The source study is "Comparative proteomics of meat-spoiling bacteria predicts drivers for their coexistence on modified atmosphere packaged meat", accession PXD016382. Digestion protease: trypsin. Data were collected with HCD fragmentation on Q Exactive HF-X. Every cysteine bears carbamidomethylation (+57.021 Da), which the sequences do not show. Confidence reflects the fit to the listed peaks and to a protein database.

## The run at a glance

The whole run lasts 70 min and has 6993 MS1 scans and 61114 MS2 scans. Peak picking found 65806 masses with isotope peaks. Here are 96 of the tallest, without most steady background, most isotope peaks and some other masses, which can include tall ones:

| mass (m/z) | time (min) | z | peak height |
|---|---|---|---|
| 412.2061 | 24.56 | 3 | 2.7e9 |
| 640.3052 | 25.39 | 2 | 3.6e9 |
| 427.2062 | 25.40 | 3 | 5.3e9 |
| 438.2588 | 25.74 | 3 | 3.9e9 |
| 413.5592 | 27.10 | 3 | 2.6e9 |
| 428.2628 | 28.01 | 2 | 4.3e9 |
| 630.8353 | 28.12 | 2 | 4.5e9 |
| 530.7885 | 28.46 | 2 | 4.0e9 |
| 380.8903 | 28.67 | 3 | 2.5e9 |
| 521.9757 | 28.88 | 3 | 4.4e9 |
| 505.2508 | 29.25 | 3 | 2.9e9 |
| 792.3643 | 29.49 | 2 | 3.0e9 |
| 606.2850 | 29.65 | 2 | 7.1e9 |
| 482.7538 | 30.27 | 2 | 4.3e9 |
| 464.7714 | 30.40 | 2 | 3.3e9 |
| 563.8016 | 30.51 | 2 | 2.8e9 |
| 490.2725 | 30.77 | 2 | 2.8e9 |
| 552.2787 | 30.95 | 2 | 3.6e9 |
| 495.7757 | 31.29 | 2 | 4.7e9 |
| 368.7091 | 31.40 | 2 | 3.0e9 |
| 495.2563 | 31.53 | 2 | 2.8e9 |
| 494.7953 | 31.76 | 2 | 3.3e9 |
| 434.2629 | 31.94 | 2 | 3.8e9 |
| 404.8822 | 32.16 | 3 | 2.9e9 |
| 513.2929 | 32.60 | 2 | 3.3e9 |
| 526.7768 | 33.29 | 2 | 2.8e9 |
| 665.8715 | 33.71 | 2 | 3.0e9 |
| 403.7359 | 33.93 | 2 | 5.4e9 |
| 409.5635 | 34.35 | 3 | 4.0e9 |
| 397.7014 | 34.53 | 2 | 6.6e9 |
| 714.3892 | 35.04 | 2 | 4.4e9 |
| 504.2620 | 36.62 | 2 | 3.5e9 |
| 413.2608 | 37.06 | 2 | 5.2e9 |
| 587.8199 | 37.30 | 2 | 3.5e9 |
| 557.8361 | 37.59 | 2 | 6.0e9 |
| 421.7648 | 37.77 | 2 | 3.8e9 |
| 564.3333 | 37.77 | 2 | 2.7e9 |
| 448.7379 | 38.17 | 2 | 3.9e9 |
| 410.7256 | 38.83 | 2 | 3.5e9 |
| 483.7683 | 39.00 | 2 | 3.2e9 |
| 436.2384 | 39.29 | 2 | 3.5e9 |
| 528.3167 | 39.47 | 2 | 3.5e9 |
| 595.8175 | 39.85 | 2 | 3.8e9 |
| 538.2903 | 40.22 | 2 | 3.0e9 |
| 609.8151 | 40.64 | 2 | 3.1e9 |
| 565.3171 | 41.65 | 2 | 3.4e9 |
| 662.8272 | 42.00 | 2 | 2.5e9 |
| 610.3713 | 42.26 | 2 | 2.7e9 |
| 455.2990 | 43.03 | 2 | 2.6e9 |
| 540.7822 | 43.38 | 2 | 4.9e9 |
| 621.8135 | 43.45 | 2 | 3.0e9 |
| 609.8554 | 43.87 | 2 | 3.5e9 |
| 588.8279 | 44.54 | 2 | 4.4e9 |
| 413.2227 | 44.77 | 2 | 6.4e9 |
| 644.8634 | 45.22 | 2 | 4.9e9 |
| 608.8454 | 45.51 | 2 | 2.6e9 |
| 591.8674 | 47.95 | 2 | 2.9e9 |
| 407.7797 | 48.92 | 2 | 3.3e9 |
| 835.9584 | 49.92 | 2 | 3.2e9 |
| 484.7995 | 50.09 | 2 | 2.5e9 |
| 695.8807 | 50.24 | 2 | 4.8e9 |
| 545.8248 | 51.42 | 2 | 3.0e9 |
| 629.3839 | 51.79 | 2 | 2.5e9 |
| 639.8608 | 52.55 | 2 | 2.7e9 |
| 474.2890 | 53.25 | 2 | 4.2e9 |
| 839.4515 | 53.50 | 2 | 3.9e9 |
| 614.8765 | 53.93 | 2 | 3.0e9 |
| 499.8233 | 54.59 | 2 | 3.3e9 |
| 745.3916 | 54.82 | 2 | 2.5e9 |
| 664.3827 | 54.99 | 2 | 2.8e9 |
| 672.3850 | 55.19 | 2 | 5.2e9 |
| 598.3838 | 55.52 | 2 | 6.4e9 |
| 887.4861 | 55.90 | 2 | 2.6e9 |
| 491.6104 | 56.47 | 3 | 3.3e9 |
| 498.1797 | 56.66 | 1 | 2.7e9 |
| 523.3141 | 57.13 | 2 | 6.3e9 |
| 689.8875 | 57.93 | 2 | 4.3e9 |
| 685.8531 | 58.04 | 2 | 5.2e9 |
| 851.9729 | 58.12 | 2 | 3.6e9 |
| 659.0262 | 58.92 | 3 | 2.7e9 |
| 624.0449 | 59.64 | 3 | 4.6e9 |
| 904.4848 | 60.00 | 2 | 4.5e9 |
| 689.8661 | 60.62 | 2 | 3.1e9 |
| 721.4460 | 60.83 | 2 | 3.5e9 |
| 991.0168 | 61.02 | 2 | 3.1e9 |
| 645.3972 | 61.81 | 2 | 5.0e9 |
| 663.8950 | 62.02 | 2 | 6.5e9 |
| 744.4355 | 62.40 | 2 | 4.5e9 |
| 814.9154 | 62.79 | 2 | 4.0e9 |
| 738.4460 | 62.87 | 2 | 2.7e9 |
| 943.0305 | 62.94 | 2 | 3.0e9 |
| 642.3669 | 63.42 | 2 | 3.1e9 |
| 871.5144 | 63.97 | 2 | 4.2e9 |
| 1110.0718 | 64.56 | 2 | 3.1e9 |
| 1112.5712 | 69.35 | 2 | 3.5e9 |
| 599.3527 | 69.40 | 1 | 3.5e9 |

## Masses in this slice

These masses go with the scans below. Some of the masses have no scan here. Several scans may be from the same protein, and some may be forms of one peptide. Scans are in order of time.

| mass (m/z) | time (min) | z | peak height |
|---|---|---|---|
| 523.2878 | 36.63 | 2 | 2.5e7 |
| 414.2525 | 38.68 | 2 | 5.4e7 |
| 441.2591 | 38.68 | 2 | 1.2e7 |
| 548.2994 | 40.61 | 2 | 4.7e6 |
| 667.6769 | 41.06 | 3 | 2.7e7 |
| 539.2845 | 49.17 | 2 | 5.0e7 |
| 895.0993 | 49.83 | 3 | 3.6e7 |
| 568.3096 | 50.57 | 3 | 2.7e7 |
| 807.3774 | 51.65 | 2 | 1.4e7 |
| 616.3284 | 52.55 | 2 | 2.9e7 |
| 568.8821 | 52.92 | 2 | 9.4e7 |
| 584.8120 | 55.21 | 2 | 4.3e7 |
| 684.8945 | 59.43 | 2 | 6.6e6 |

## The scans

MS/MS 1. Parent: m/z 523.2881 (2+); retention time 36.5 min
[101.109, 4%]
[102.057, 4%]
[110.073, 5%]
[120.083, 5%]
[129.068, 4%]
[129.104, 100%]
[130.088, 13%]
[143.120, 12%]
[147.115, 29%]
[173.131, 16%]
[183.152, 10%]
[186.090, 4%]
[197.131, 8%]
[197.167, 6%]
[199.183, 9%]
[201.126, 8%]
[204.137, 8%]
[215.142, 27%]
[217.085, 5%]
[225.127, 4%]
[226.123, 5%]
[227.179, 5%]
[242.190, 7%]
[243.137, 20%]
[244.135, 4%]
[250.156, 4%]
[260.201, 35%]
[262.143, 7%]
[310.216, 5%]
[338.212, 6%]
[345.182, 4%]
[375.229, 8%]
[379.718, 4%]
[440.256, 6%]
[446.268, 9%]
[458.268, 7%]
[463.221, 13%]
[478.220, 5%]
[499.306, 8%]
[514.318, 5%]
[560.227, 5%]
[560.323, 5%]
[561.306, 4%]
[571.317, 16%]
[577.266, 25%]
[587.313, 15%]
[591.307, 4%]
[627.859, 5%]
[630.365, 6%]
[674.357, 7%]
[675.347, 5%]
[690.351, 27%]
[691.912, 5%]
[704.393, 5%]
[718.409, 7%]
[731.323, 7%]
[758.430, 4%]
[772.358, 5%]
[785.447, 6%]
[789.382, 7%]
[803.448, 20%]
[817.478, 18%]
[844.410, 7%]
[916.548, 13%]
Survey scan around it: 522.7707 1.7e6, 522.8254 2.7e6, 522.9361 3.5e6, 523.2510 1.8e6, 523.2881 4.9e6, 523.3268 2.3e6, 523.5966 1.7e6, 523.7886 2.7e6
Fragment annotation: 147.115 y1 +K | 204.137 y2 +G | 463.221 y5 +GSD | 577.266 y6 +N | 690.351 y7 +L | 243.137 b2 +EL | 129.104 y1-H2O | 130.088 y1-NH3 | 225.127 b2-H2O | 338.212 b3-H2O | 102.057 a1 | 215.142 a2 | 101.109 immonium K
Leading candidate: ELILNGSDGK (prob. 0.99)

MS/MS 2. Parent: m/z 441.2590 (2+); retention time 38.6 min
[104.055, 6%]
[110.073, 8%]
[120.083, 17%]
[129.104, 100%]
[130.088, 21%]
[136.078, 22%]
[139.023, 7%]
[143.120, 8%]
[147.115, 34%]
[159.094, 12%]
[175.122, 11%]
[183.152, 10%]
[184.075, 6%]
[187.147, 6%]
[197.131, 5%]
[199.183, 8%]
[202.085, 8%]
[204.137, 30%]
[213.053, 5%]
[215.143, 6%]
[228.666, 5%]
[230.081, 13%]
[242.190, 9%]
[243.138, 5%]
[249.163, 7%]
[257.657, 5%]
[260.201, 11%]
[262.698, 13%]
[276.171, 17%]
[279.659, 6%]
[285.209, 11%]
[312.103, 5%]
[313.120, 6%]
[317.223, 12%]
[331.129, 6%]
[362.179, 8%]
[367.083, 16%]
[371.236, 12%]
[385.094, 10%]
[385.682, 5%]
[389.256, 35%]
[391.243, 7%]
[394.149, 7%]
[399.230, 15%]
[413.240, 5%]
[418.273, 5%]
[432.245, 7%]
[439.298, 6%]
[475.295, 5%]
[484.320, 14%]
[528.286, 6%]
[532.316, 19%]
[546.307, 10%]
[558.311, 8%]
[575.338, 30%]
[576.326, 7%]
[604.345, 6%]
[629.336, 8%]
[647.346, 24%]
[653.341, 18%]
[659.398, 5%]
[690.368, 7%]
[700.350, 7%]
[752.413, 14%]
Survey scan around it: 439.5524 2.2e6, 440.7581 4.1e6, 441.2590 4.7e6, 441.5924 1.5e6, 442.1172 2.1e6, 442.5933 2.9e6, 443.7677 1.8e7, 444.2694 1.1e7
Fragment annotation: 147.115 y1 +K | 260.201 y2 +I | 391.243 y3 +M | 653.341 y5 +FD | 752.413 y6 +V | 129.104 y1-H2O | 130.088 y1-NH3 | 242.190 y2-H2O | 432.245 precursor-NH3²⁺ | 104.055 immonium M | 120.083 immonium F
Leading candidate: KVFDMIK selected as M+1 (prob. 0.99)

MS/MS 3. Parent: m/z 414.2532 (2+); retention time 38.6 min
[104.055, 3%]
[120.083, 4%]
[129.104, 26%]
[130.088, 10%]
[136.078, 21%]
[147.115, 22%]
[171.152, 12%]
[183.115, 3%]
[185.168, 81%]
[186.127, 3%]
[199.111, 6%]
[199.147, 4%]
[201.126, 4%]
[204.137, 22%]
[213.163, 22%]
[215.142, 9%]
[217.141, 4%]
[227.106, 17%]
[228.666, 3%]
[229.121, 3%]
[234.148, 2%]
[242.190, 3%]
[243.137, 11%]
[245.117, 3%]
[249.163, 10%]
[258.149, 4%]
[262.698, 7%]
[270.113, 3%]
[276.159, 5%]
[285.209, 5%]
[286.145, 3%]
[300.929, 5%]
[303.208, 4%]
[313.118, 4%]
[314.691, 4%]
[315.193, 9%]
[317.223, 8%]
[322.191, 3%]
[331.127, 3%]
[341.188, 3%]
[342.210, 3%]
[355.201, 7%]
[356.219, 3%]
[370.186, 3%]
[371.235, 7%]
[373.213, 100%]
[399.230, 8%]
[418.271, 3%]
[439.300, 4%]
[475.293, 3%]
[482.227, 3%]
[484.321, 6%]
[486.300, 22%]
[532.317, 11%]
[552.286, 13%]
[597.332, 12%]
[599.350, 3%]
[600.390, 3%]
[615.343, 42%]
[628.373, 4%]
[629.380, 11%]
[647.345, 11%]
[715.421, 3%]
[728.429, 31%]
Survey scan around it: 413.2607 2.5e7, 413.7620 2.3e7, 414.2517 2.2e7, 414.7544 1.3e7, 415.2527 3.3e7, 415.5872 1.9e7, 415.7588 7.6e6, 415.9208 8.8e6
Fragment annotation: 147.115 y1 +K | 276.159 y2 +E | 373.213 y3 +P | 486.300 y4 +L | 615.343 y5 +E | 728.429 y6 +L | 213.163 b2 +VL | 342.210 b3 +E | 129.104 y1-H2O | 130.088 y1-NH3 | 258.149 y2-H2O | 355.201 y3-H2O | 597.332 y5-H2O | 185.168 a2 | 199.111 int(PE-CO) | 215.142 int(LE-CO) | 227.106 int(PE) | 243.137 int(LE)
Leading candidate: VLELPEK (prob. 0.99)

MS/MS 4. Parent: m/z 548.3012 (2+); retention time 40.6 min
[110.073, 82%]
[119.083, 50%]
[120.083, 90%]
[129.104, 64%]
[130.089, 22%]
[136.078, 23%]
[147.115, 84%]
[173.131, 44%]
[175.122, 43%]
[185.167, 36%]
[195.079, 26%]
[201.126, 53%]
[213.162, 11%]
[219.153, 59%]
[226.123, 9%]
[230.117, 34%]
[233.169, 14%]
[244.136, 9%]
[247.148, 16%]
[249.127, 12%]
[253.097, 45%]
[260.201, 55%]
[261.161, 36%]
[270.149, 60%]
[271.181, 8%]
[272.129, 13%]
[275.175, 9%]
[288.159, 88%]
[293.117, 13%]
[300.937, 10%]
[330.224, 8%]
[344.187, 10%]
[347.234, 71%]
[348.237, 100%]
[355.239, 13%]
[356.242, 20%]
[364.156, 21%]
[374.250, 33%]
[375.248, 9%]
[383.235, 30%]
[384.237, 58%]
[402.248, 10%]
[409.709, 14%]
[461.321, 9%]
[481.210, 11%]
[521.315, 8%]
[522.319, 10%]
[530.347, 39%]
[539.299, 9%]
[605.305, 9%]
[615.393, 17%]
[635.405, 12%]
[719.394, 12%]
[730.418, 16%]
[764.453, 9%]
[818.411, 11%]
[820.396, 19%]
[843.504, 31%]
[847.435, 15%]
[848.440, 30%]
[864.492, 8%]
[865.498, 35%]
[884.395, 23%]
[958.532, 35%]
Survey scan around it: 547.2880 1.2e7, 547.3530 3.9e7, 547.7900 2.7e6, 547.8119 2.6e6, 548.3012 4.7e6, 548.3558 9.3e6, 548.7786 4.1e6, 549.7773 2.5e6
Fragment annotation: 175.122 y1 +R | 615.393 y5 | 730.418 y6 +D | 843.504 y7 +I | 958.532 y8 +D | 253.097 b2 +HD | 481.210 b4 +ID | 539.299 precursor-H2O²⁺ | 110.073 immonium H
Leading candidate: HDIDIVIDR (prob. 0.90)

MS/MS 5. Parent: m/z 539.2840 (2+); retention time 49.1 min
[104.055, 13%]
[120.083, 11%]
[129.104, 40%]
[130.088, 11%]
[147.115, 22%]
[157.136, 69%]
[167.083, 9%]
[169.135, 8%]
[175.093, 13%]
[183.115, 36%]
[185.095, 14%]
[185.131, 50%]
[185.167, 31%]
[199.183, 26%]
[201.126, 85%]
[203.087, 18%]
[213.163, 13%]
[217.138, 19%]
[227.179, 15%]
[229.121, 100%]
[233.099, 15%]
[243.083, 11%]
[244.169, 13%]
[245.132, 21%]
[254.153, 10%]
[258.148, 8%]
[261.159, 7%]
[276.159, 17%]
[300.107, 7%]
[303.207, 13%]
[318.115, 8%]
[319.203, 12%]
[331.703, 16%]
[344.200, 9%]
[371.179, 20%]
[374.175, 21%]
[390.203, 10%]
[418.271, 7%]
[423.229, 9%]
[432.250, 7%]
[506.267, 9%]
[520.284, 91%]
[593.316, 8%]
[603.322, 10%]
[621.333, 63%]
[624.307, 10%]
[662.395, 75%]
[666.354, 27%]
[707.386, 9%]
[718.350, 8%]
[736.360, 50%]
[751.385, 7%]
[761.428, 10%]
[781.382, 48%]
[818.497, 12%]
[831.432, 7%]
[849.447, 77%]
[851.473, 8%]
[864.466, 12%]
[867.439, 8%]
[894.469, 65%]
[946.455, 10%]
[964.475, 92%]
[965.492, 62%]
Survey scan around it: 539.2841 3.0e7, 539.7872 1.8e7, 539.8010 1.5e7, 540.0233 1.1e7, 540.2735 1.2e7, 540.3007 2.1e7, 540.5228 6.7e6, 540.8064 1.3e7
Fragment annotation: 147.115 y1 +K | 276.159 y2 +E | 423.229 y3 +F | 520.284 y4 +P | 621.333 y5 +T | 736.360 y6 +D | 849.447 y7 +L | 964.475 y8 +D | 229.121 b2 +ID | 129.104 y1-H2O | 130.088 y1-NH3 | 258.148 y2-H2O | 603.322 y5-H2O | 718.350 y6-H2O | 831.432 y7-H2O | 946.455 y8-H2O | 201.126 a2 | 217.138 int(PF-CO) | 245.132 int(PF) | 374.175 int(PFE) | 120.083 immonium F
Leading candidate: IDLDTPFEK (prob. 0.99)
Further peaks fit a co-eluting peptide: LALDSFEGVK, charge 2, m/z 539.80; its peaks: 185.131 b2 | 303.207 y3 | 432.250 y4 | 666.354 y6 | 781.382 y7 | 894.469 y8

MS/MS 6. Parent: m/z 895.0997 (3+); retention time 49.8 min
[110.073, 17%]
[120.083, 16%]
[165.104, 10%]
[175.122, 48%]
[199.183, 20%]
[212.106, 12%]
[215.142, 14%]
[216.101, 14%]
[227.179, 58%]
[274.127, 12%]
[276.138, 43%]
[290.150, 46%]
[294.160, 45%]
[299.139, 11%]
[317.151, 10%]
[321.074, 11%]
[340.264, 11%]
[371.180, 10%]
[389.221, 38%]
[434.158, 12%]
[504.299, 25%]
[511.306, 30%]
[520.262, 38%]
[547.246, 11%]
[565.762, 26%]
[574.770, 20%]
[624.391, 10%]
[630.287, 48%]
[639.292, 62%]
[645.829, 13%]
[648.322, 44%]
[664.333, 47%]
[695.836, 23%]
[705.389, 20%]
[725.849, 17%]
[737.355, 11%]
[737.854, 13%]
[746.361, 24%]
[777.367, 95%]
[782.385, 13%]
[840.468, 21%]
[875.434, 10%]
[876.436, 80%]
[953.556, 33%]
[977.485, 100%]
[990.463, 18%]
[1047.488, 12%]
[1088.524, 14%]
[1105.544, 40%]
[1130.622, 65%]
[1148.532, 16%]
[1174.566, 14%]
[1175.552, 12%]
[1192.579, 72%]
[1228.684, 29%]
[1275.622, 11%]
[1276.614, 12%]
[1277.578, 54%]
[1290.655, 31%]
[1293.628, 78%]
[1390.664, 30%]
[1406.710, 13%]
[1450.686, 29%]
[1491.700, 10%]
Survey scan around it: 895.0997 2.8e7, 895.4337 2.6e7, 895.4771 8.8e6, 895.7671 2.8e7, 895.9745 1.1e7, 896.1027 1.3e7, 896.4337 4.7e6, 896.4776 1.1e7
Fragment annotation: 175.122 y1 +R | 290.150 y2 +D | 389.221 y3 +V | 520.262 y4 +M | 648.322 y5 +Q | 777.367 y6 +E | 876.436 y7 +V | 977.485 y8 +T | 1105.544 y9 +Q | 1192.579 y10 +S | 1293.628 y11 +T | 1406.710 y12 +I | 294.160 b3 +VGH | 504.299 b5 +PI | 664.333 b6 +C | 875.434 b8 +PN | 990.463 b9 +D | 1047.488 b10 +G | 1148.532 b11 +T | 574.770 b11²⁺ | 1277.578 b12 +E | 639.292 b12²⁺ | 1390.664 b13 +I | 695.836 b13²⁺ | 1491.700 b14 +T | 746.361 b14²⁺ | 1088.524 y9-NH3 | 1174.566 y10-H2O | 1175.552 y10-NH3 | 1275.622 y11-H2O | 1276.614 y11-NH3 | 565.762 b11-H2O²⁺ | 630.287 b12-H2O²⁺ | 737.355 b14-H2O²⁺ | 212.106 int(PN) | 215.142 int(IT) | 216.101 int(SQ) | 274.127 int(IC) | 299.139 int(TSQ-H2O) | 317.151 int(TSQ) | 371.180 int(PIC) | 110.073 immonium H | 737.854 b14-H2O²⁺ 13C
Leading candidate: VGHPICPNDGTEITSQTVEQMVDR (prob. 0.99)

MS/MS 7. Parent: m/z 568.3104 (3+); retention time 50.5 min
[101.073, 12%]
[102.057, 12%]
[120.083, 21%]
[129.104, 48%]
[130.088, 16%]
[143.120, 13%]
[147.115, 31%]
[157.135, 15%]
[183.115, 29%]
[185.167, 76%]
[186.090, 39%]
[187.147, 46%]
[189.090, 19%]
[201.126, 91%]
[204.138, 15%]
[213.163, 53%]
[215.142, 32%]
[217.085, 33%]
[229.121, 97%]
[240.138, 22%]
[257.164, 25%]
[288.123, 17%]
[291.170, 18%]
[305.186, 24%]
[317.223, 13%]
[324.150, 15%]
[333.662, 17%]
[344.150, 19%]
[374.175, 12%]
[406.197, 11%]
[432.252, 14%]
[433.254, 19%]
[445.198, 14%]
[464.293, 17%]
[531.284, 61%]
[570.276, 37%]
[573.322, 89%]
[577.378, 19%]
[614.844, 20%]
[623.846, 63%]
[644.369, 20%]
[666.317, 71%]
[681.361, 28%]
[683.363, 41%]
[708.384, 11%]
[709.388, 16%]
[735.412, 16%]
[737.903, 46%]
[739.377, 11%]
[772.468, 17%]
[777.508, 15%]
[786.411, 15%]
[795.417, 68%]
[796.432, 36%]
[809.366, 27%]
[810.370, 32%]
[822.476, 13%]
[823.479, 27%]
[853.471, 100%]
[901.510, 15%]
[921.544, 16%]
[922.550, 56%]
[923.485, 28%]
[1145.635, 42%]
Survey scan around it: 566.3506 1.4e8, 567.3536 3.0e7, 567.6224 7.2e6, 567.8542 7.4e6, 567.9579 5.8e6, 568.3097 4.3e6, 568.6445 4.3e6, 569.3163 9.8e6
Compared with scan 5, this peptide measures about 625.36 Da heavier. Shared peaks include scan 5's b2 and y1. Shifted by that mass: scan 5's y2 to 901.510 (y8 here), y4 to 1145.635 (y10 here).
Fragment annotation: 147.115 y1 +K | 305.186 y3 +SA | 531.284 y5 +PE | 644.369 y6 +L | 772.468 y7 +K | 901.510 y8 +E | 1145.635 y10 +PF | 573.322 y10²⁺ | 623.846 y11²⁺ +T | 681.361 y12²⁺ +D | 737.903 y13²⁺ +L | 795.417 y14²⁺ +D | 229.121 b2 +ID | 129.104 y1-H2O | 130.088 y1-NH3 | 614.844 y11-H2O²⁺ | 786.411 y14-H2O²⁺ | 201.126 a2 | 288.123 int(ESA) | 344.150 int(DLD) | 374.175 int(PFE) | 445.198 int(DLDT) | 102.057 immonium E | 120.083 immonium F
Leading candidate: IDLDTPFEKLPESAK (prob. 0.99)
Further peaks fit a co-eluting peptide: WHDVGVDILPYDGSK, charge 3, m/z 567.62; its peaks: 291.170 y3 | 324.150 b2 | 406.197 y4 | 666.317 y6 | 809.366 b7

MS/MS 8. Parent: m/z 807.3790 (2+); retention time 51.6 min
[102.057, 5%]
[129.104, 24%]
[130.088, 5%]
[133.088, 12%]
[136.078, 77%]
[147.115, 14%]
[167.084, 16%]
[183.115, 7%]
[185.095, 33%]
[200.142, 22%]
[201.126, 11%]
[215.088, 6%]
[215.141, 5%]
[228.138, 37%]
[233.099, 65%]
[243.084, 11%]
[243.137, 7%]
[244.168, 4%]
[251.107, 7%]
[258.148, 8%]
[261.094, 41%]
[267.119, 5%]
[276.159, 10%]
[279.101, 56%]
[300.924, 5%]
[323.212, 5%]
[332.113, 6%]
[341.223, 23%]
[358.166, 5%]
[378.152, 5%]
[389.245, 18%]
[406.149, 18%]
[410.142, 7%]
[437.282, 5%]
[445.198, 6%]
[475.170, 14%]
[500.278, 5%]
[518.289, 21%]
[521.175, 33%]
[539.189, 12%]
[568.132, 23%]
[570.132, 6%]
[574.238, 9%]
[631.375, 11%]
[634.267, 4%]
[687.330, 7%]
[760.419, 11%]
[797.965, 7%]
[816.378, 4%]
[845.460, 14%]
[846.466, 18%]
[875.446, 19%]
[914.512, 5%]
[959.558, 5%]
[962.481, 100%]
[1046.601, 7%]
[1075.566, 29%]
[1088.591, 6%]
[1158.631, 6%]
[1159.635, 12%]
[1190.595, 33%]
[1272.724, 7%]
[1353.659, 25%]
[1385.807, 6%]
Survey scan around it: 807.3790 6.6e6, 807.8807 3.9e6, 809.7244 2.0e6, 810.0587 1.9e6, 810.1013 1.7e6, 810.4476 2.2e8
Fragment annotation: 147.115 y1 +K | 276.159 y2 +E | 389.245 y3 +L | 518.289 y4 +E | 631.375 y5 +I | 760.419 y6 +E | 875.446 y7 +D | 962.481 y8 +S | 1075.566 y9 +I | 1190.595 y10 +D | 1353.659 y11 +Y | 261.094 b2 +EM | 539.189 b4 +YD | 129.104 y1-H2O | 130.088 y1-NH3 | 258.148 y2-H2O | 500.278 y4-H2O | 243.084 b2-H2O | 406.149 b3-H2O | 521.175 b4-H2O | 634.267 b5-H2O | 102.057 a1 | 233.099 a2 | 183.115 int(IS-H2O) | 201.126 int(IS) | 215.141 int(EI-CO) | 243.137 int(EI) | 251.107 int(YD-CO) | 279.101 int(YD) | 332.113 int(SDE) | 358.166 int(DEI) | 410.142 int(MYD) | 445.198 int(ISDE) | 136.078 immonium Y
Leading candidate: EMYDISDEIELEK (prob. 0.99)

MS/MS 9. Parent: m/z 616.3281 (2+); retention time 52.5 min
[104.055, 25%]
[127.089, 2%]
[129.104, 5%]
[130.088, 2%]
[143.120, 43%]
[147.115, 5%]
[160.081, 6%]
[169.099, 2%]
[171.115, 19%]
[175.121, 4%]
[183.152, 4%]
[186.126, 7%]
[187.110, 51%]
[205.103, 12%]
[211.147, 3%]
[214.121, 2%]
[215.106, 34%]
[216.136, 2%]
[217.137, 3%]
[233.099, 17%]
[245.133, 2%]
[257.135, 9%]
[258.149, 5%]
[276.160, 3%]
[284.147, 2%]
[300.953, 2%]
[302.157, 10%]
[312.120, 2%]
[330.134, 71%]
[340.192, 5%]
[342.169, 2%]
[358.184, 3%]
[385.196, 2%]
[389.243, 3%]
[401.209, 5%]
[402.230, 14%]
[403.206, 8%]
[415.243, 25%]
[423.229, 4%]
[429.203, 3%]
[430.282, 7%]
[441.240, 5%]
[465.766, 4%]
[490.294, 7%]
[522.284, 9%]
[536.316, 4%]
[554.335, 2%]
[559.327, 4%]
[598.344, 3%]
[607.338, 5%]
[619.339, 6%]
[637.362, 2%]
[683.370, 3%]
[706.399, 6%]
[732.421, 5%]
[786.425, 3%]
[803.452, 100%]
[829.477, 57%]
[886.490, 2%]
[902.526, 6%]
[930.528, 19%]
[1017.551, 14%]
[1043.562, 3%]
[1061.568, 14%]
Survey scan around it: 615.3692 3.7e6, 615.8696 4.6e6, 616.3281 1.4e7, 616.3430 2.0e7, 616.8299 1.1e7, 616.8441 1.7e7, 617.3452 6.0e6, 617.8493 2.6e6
Fragment annotation: 175.121 y1 +R | 430.282 y4 +GVV | 559.327 y5 +E | 706.399 y6 +F | 803.452 y7 +P | 402.230 y7²⁺ | 902.526 y8 +V | 1017.551 y9 +D | 215.106 b2 +DV | 330.134 b3 +D | 429.203 b4 +V | 786.425 y7-NH3 | 312.120 b3-H2O | 187.110 a2 | 401.209 a4 | 217.137 int(PF-CO) | 245.133 int(PF)
Leading candidate: DVDVPFEGVVR (prob. 0.99)
Further peaks fit a co-eluting peptide: GIMTPLETIEK, charge 2, m/z 616.34; its peaks: 147.115 y1 | 171.115 b2 | 276.160 y2 | 302.157 b3 | 389.243 y3 | 403.206 b4 | 490.294 y4 | 619.339 y5 | 732.421 y6 | 829.477 y7 | 930.528 y8 | 1061.568 y9

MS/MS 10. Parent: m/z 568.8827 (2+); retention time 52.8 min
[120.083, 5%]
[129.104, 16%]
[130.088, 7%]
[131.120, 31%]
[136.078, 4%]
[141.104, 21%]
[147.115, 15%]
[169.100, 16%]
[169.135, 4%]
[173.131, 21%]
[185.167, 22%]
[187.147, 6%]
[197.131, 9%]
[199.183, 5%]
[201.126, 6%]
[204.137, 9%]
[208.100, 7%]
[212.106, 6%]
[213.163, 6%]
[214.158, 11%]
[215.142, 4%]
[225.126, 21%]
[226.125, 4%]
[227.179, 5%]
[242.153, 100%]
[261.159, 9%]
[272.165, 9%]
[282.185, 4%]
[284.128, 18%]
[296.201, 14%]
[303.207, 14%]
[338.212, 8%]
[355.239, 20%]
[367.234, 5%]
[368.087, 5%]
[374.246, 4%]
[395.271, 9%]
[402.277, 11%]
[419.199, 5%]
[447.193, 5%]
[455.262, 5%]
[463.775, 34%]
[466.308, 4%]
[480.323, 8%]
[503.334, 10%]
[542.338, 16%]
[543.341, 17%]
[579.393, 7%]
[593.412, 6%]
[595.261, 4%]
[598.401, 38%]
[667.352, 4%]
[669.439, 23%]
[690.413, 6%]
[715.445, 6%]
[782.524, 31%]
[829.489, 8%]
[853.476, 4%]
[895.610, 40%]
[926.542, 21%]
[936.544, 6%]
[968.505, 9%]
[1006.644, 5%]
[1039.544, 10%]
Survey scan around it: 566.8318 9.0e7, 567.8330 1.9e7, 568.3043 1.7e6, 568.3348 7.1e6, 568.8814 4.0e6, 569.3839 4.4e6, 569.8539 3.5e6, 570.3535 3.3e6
Fragment annotation: 147.115 y1 +K | 204.137 y2 +G | 303.207 y3 +V | 402.277 y4 +V | 598.401 y6 +PV | 669.439 y7 +A | 782.524 y8 +L | 895.610 y9 +I | 242.153 b2 +IQ | 355.239 b3 +I | 129.104 y1-H2O | 130.088 y1-NH3 | 1006.644 y10-NH3 | 225.126 b2-NH3 | 338.212 b3-NH3 | 214.158 a2 | 141.104 int(AP-CO) | 169.100 int(AP) | 169.135 int(PV-CO) | 197.131 int(PV) | 199.183 int(IL-CO) | 227.179 int(IL) | 282.185 int(LAP) | 296.201 int(PVV) | 395.271 int(ILAP)
Leading candidate: IQILAPVVVGK (prob. 0.50); else LQILAPVVVGK (prob. 0.50)

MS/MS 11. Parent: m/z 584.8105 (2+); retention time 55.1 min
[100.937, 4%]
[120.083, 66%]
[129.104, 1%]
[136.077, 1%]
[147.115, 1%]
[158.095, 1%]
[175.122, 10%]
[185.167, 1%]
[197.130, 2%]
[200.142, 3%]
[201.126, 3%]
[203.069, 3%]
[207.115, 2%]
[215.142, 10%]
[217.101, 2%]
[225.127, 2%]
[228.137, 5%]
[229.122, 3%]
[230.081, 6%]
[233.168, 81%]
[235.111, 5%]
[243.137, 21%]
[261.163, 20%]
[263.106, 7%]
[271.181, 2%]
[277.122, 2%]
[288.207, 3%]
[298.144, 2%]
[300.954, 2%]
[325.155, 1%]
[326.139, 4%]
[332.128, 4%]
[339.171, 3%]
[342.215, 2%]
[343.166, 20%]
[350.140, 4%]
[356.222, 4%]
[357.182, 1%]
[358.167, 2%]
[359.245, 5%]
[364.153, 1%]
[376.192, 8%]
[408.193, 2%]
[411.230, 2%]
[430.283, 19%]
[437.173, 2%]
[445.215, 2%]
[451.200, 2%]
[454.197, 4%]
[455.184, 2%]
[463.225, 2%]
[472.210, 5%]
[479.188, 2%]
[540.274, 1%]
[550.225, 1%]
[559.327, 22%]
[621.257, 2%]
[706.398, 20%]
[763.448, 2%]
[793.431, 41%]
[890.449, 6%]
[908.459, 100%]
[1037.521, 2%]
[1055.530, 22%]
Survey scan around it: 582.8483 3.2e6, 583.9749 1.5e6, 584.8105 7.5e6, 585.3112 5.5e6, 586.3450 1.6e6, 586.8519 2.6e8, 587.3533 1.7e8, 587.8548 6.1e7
Fragment annotation: 175.122 y1 +R | 288.207 y2 +L | 359.245 y3 +A | 430.283 y4 +A | 559.327 y5 +E | 706.398 y6 +F | 793.431 y7 +S | 908.459 y8 +D | 1055.530 y9 +F | 261.163 b2 +LF | 376.192 b3 +D | 463.225 b4 +S | 158.095 y1-NH3 | 271.181 y2-NH3 | 342.215 y3-NH3 | 890.449 y8-H2O | 1037.521 y9-H2O | 445.215 b4-H2O | 233.168 a2 | 203.069 int(DS) | 207.115 int(SF-CO) | 217.101 int(SF-H2O) | 235.111 int(SF) | 263.106 int(FD) | 277.122 int(FE) | 332.128 int(FDS-H2O) | 350.140 int(FDS) | 364.153 int(SFE) | 120.083 immonium F
Leading candidate: LFDSFEAALR (prob. 0.99)

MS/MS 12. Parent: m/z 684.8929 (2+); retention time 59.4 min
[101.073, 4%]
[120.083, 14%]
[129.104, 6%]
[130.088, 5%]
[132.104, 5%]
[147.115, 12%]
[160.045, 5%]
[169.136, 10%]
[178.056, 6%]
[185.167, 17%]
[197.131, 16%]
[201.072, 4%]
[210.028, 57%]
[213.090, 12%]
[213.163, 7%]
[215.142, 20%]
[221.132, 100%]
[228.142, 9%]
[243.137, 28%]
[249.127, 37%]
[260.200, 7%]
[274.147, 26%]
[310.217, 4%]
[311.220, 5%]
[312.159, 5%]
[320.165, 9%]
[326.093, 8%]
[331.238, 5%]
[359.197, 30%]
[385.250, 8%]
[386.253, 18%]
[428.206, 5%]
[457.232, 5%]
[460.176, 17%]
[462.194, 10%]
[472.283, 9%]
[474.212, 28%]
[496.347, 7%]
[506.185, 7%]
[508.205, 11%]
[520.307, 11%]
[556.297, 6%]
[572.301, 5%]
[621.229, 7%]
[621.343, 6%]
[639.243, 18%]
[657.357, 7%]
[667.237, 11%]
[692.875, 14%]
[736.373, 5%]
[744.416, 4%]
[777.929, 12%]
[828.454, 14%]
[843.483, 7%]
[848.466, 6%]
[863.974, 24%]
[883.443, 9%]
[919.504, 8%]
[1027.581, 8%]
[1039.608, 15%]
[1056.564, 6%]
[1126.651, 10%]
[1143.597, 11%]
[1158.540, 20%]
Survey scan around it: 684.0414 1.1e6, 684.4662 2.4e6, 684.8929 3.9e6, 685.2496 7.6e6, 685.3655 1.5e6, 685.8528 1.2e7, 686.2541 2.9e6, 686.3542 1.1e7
Fragment annotation: 147.115 y1 +K | 359.197 y3 +PD | 472.283 y4 +I | 1027.581 y9 | 1126.651 y10 +V | 243.137 b2 +LE | 457.232 b4 +VD | 129.104 y1-H2O | 130.088 y1-NH3 | 215.142 a2
Leading candidate: LEVDLDLVIPDK (prob. 0.90)
Further peaks fit a co-eluting peptide: VLGSMFDGIEFR, charge 2, m/z 685.85; its peaks: 213.163 b2 | 621.343 y5 | 736.373 y6 | 883.443 y7 | 1158.540 y10

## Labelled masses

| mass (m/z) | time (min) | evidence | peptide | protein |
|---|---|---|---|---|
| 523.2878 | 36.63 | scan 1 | ELILNGSDGK | uvrA |
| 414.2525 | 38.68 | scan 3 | VLELPEK | uvrA |
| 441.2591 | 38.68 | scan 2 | KVFDMIK selected as M+1 | uvrA |
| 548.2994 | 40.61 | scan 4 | HDIDIVIDR | uvrA |
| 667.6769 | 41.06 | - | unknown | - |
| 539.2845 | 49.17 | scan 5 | IDLDTPFEK | uvrA |
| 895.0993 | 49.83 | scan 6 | VGHPICPNDGTEITSQTVEQMVDR | uvrA |
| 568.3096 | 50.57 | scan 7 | IDLDTPFEKLPESAK | uvrA |
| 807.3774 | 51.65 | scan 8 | EMYDISDEIELEK | uvrA |
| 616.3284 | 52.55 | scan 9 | DVDVPFEGVVR | uvrA |
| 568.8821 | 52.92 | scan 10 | IQILAPVVVGK (I or L uncertain) | uvrA |
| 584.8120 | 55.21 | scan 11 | LFDSFEAALR | uvrA |
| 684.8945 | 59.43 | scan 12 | LEVDLDLVIPDK | uvrA |

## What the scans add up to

- Scans 1, 2, 3, 4, 5, 6, 7, 8, 9, 10, 11 and 12: 12 peptides of UvrABC system protein A (uvrA, A0A2R7ZYT8). These scans cover residues 117-147, 150-160, 166-172, 184-196, 200-208, 219-228, 286-297, 330-354 and 369-379 of its 947 residues.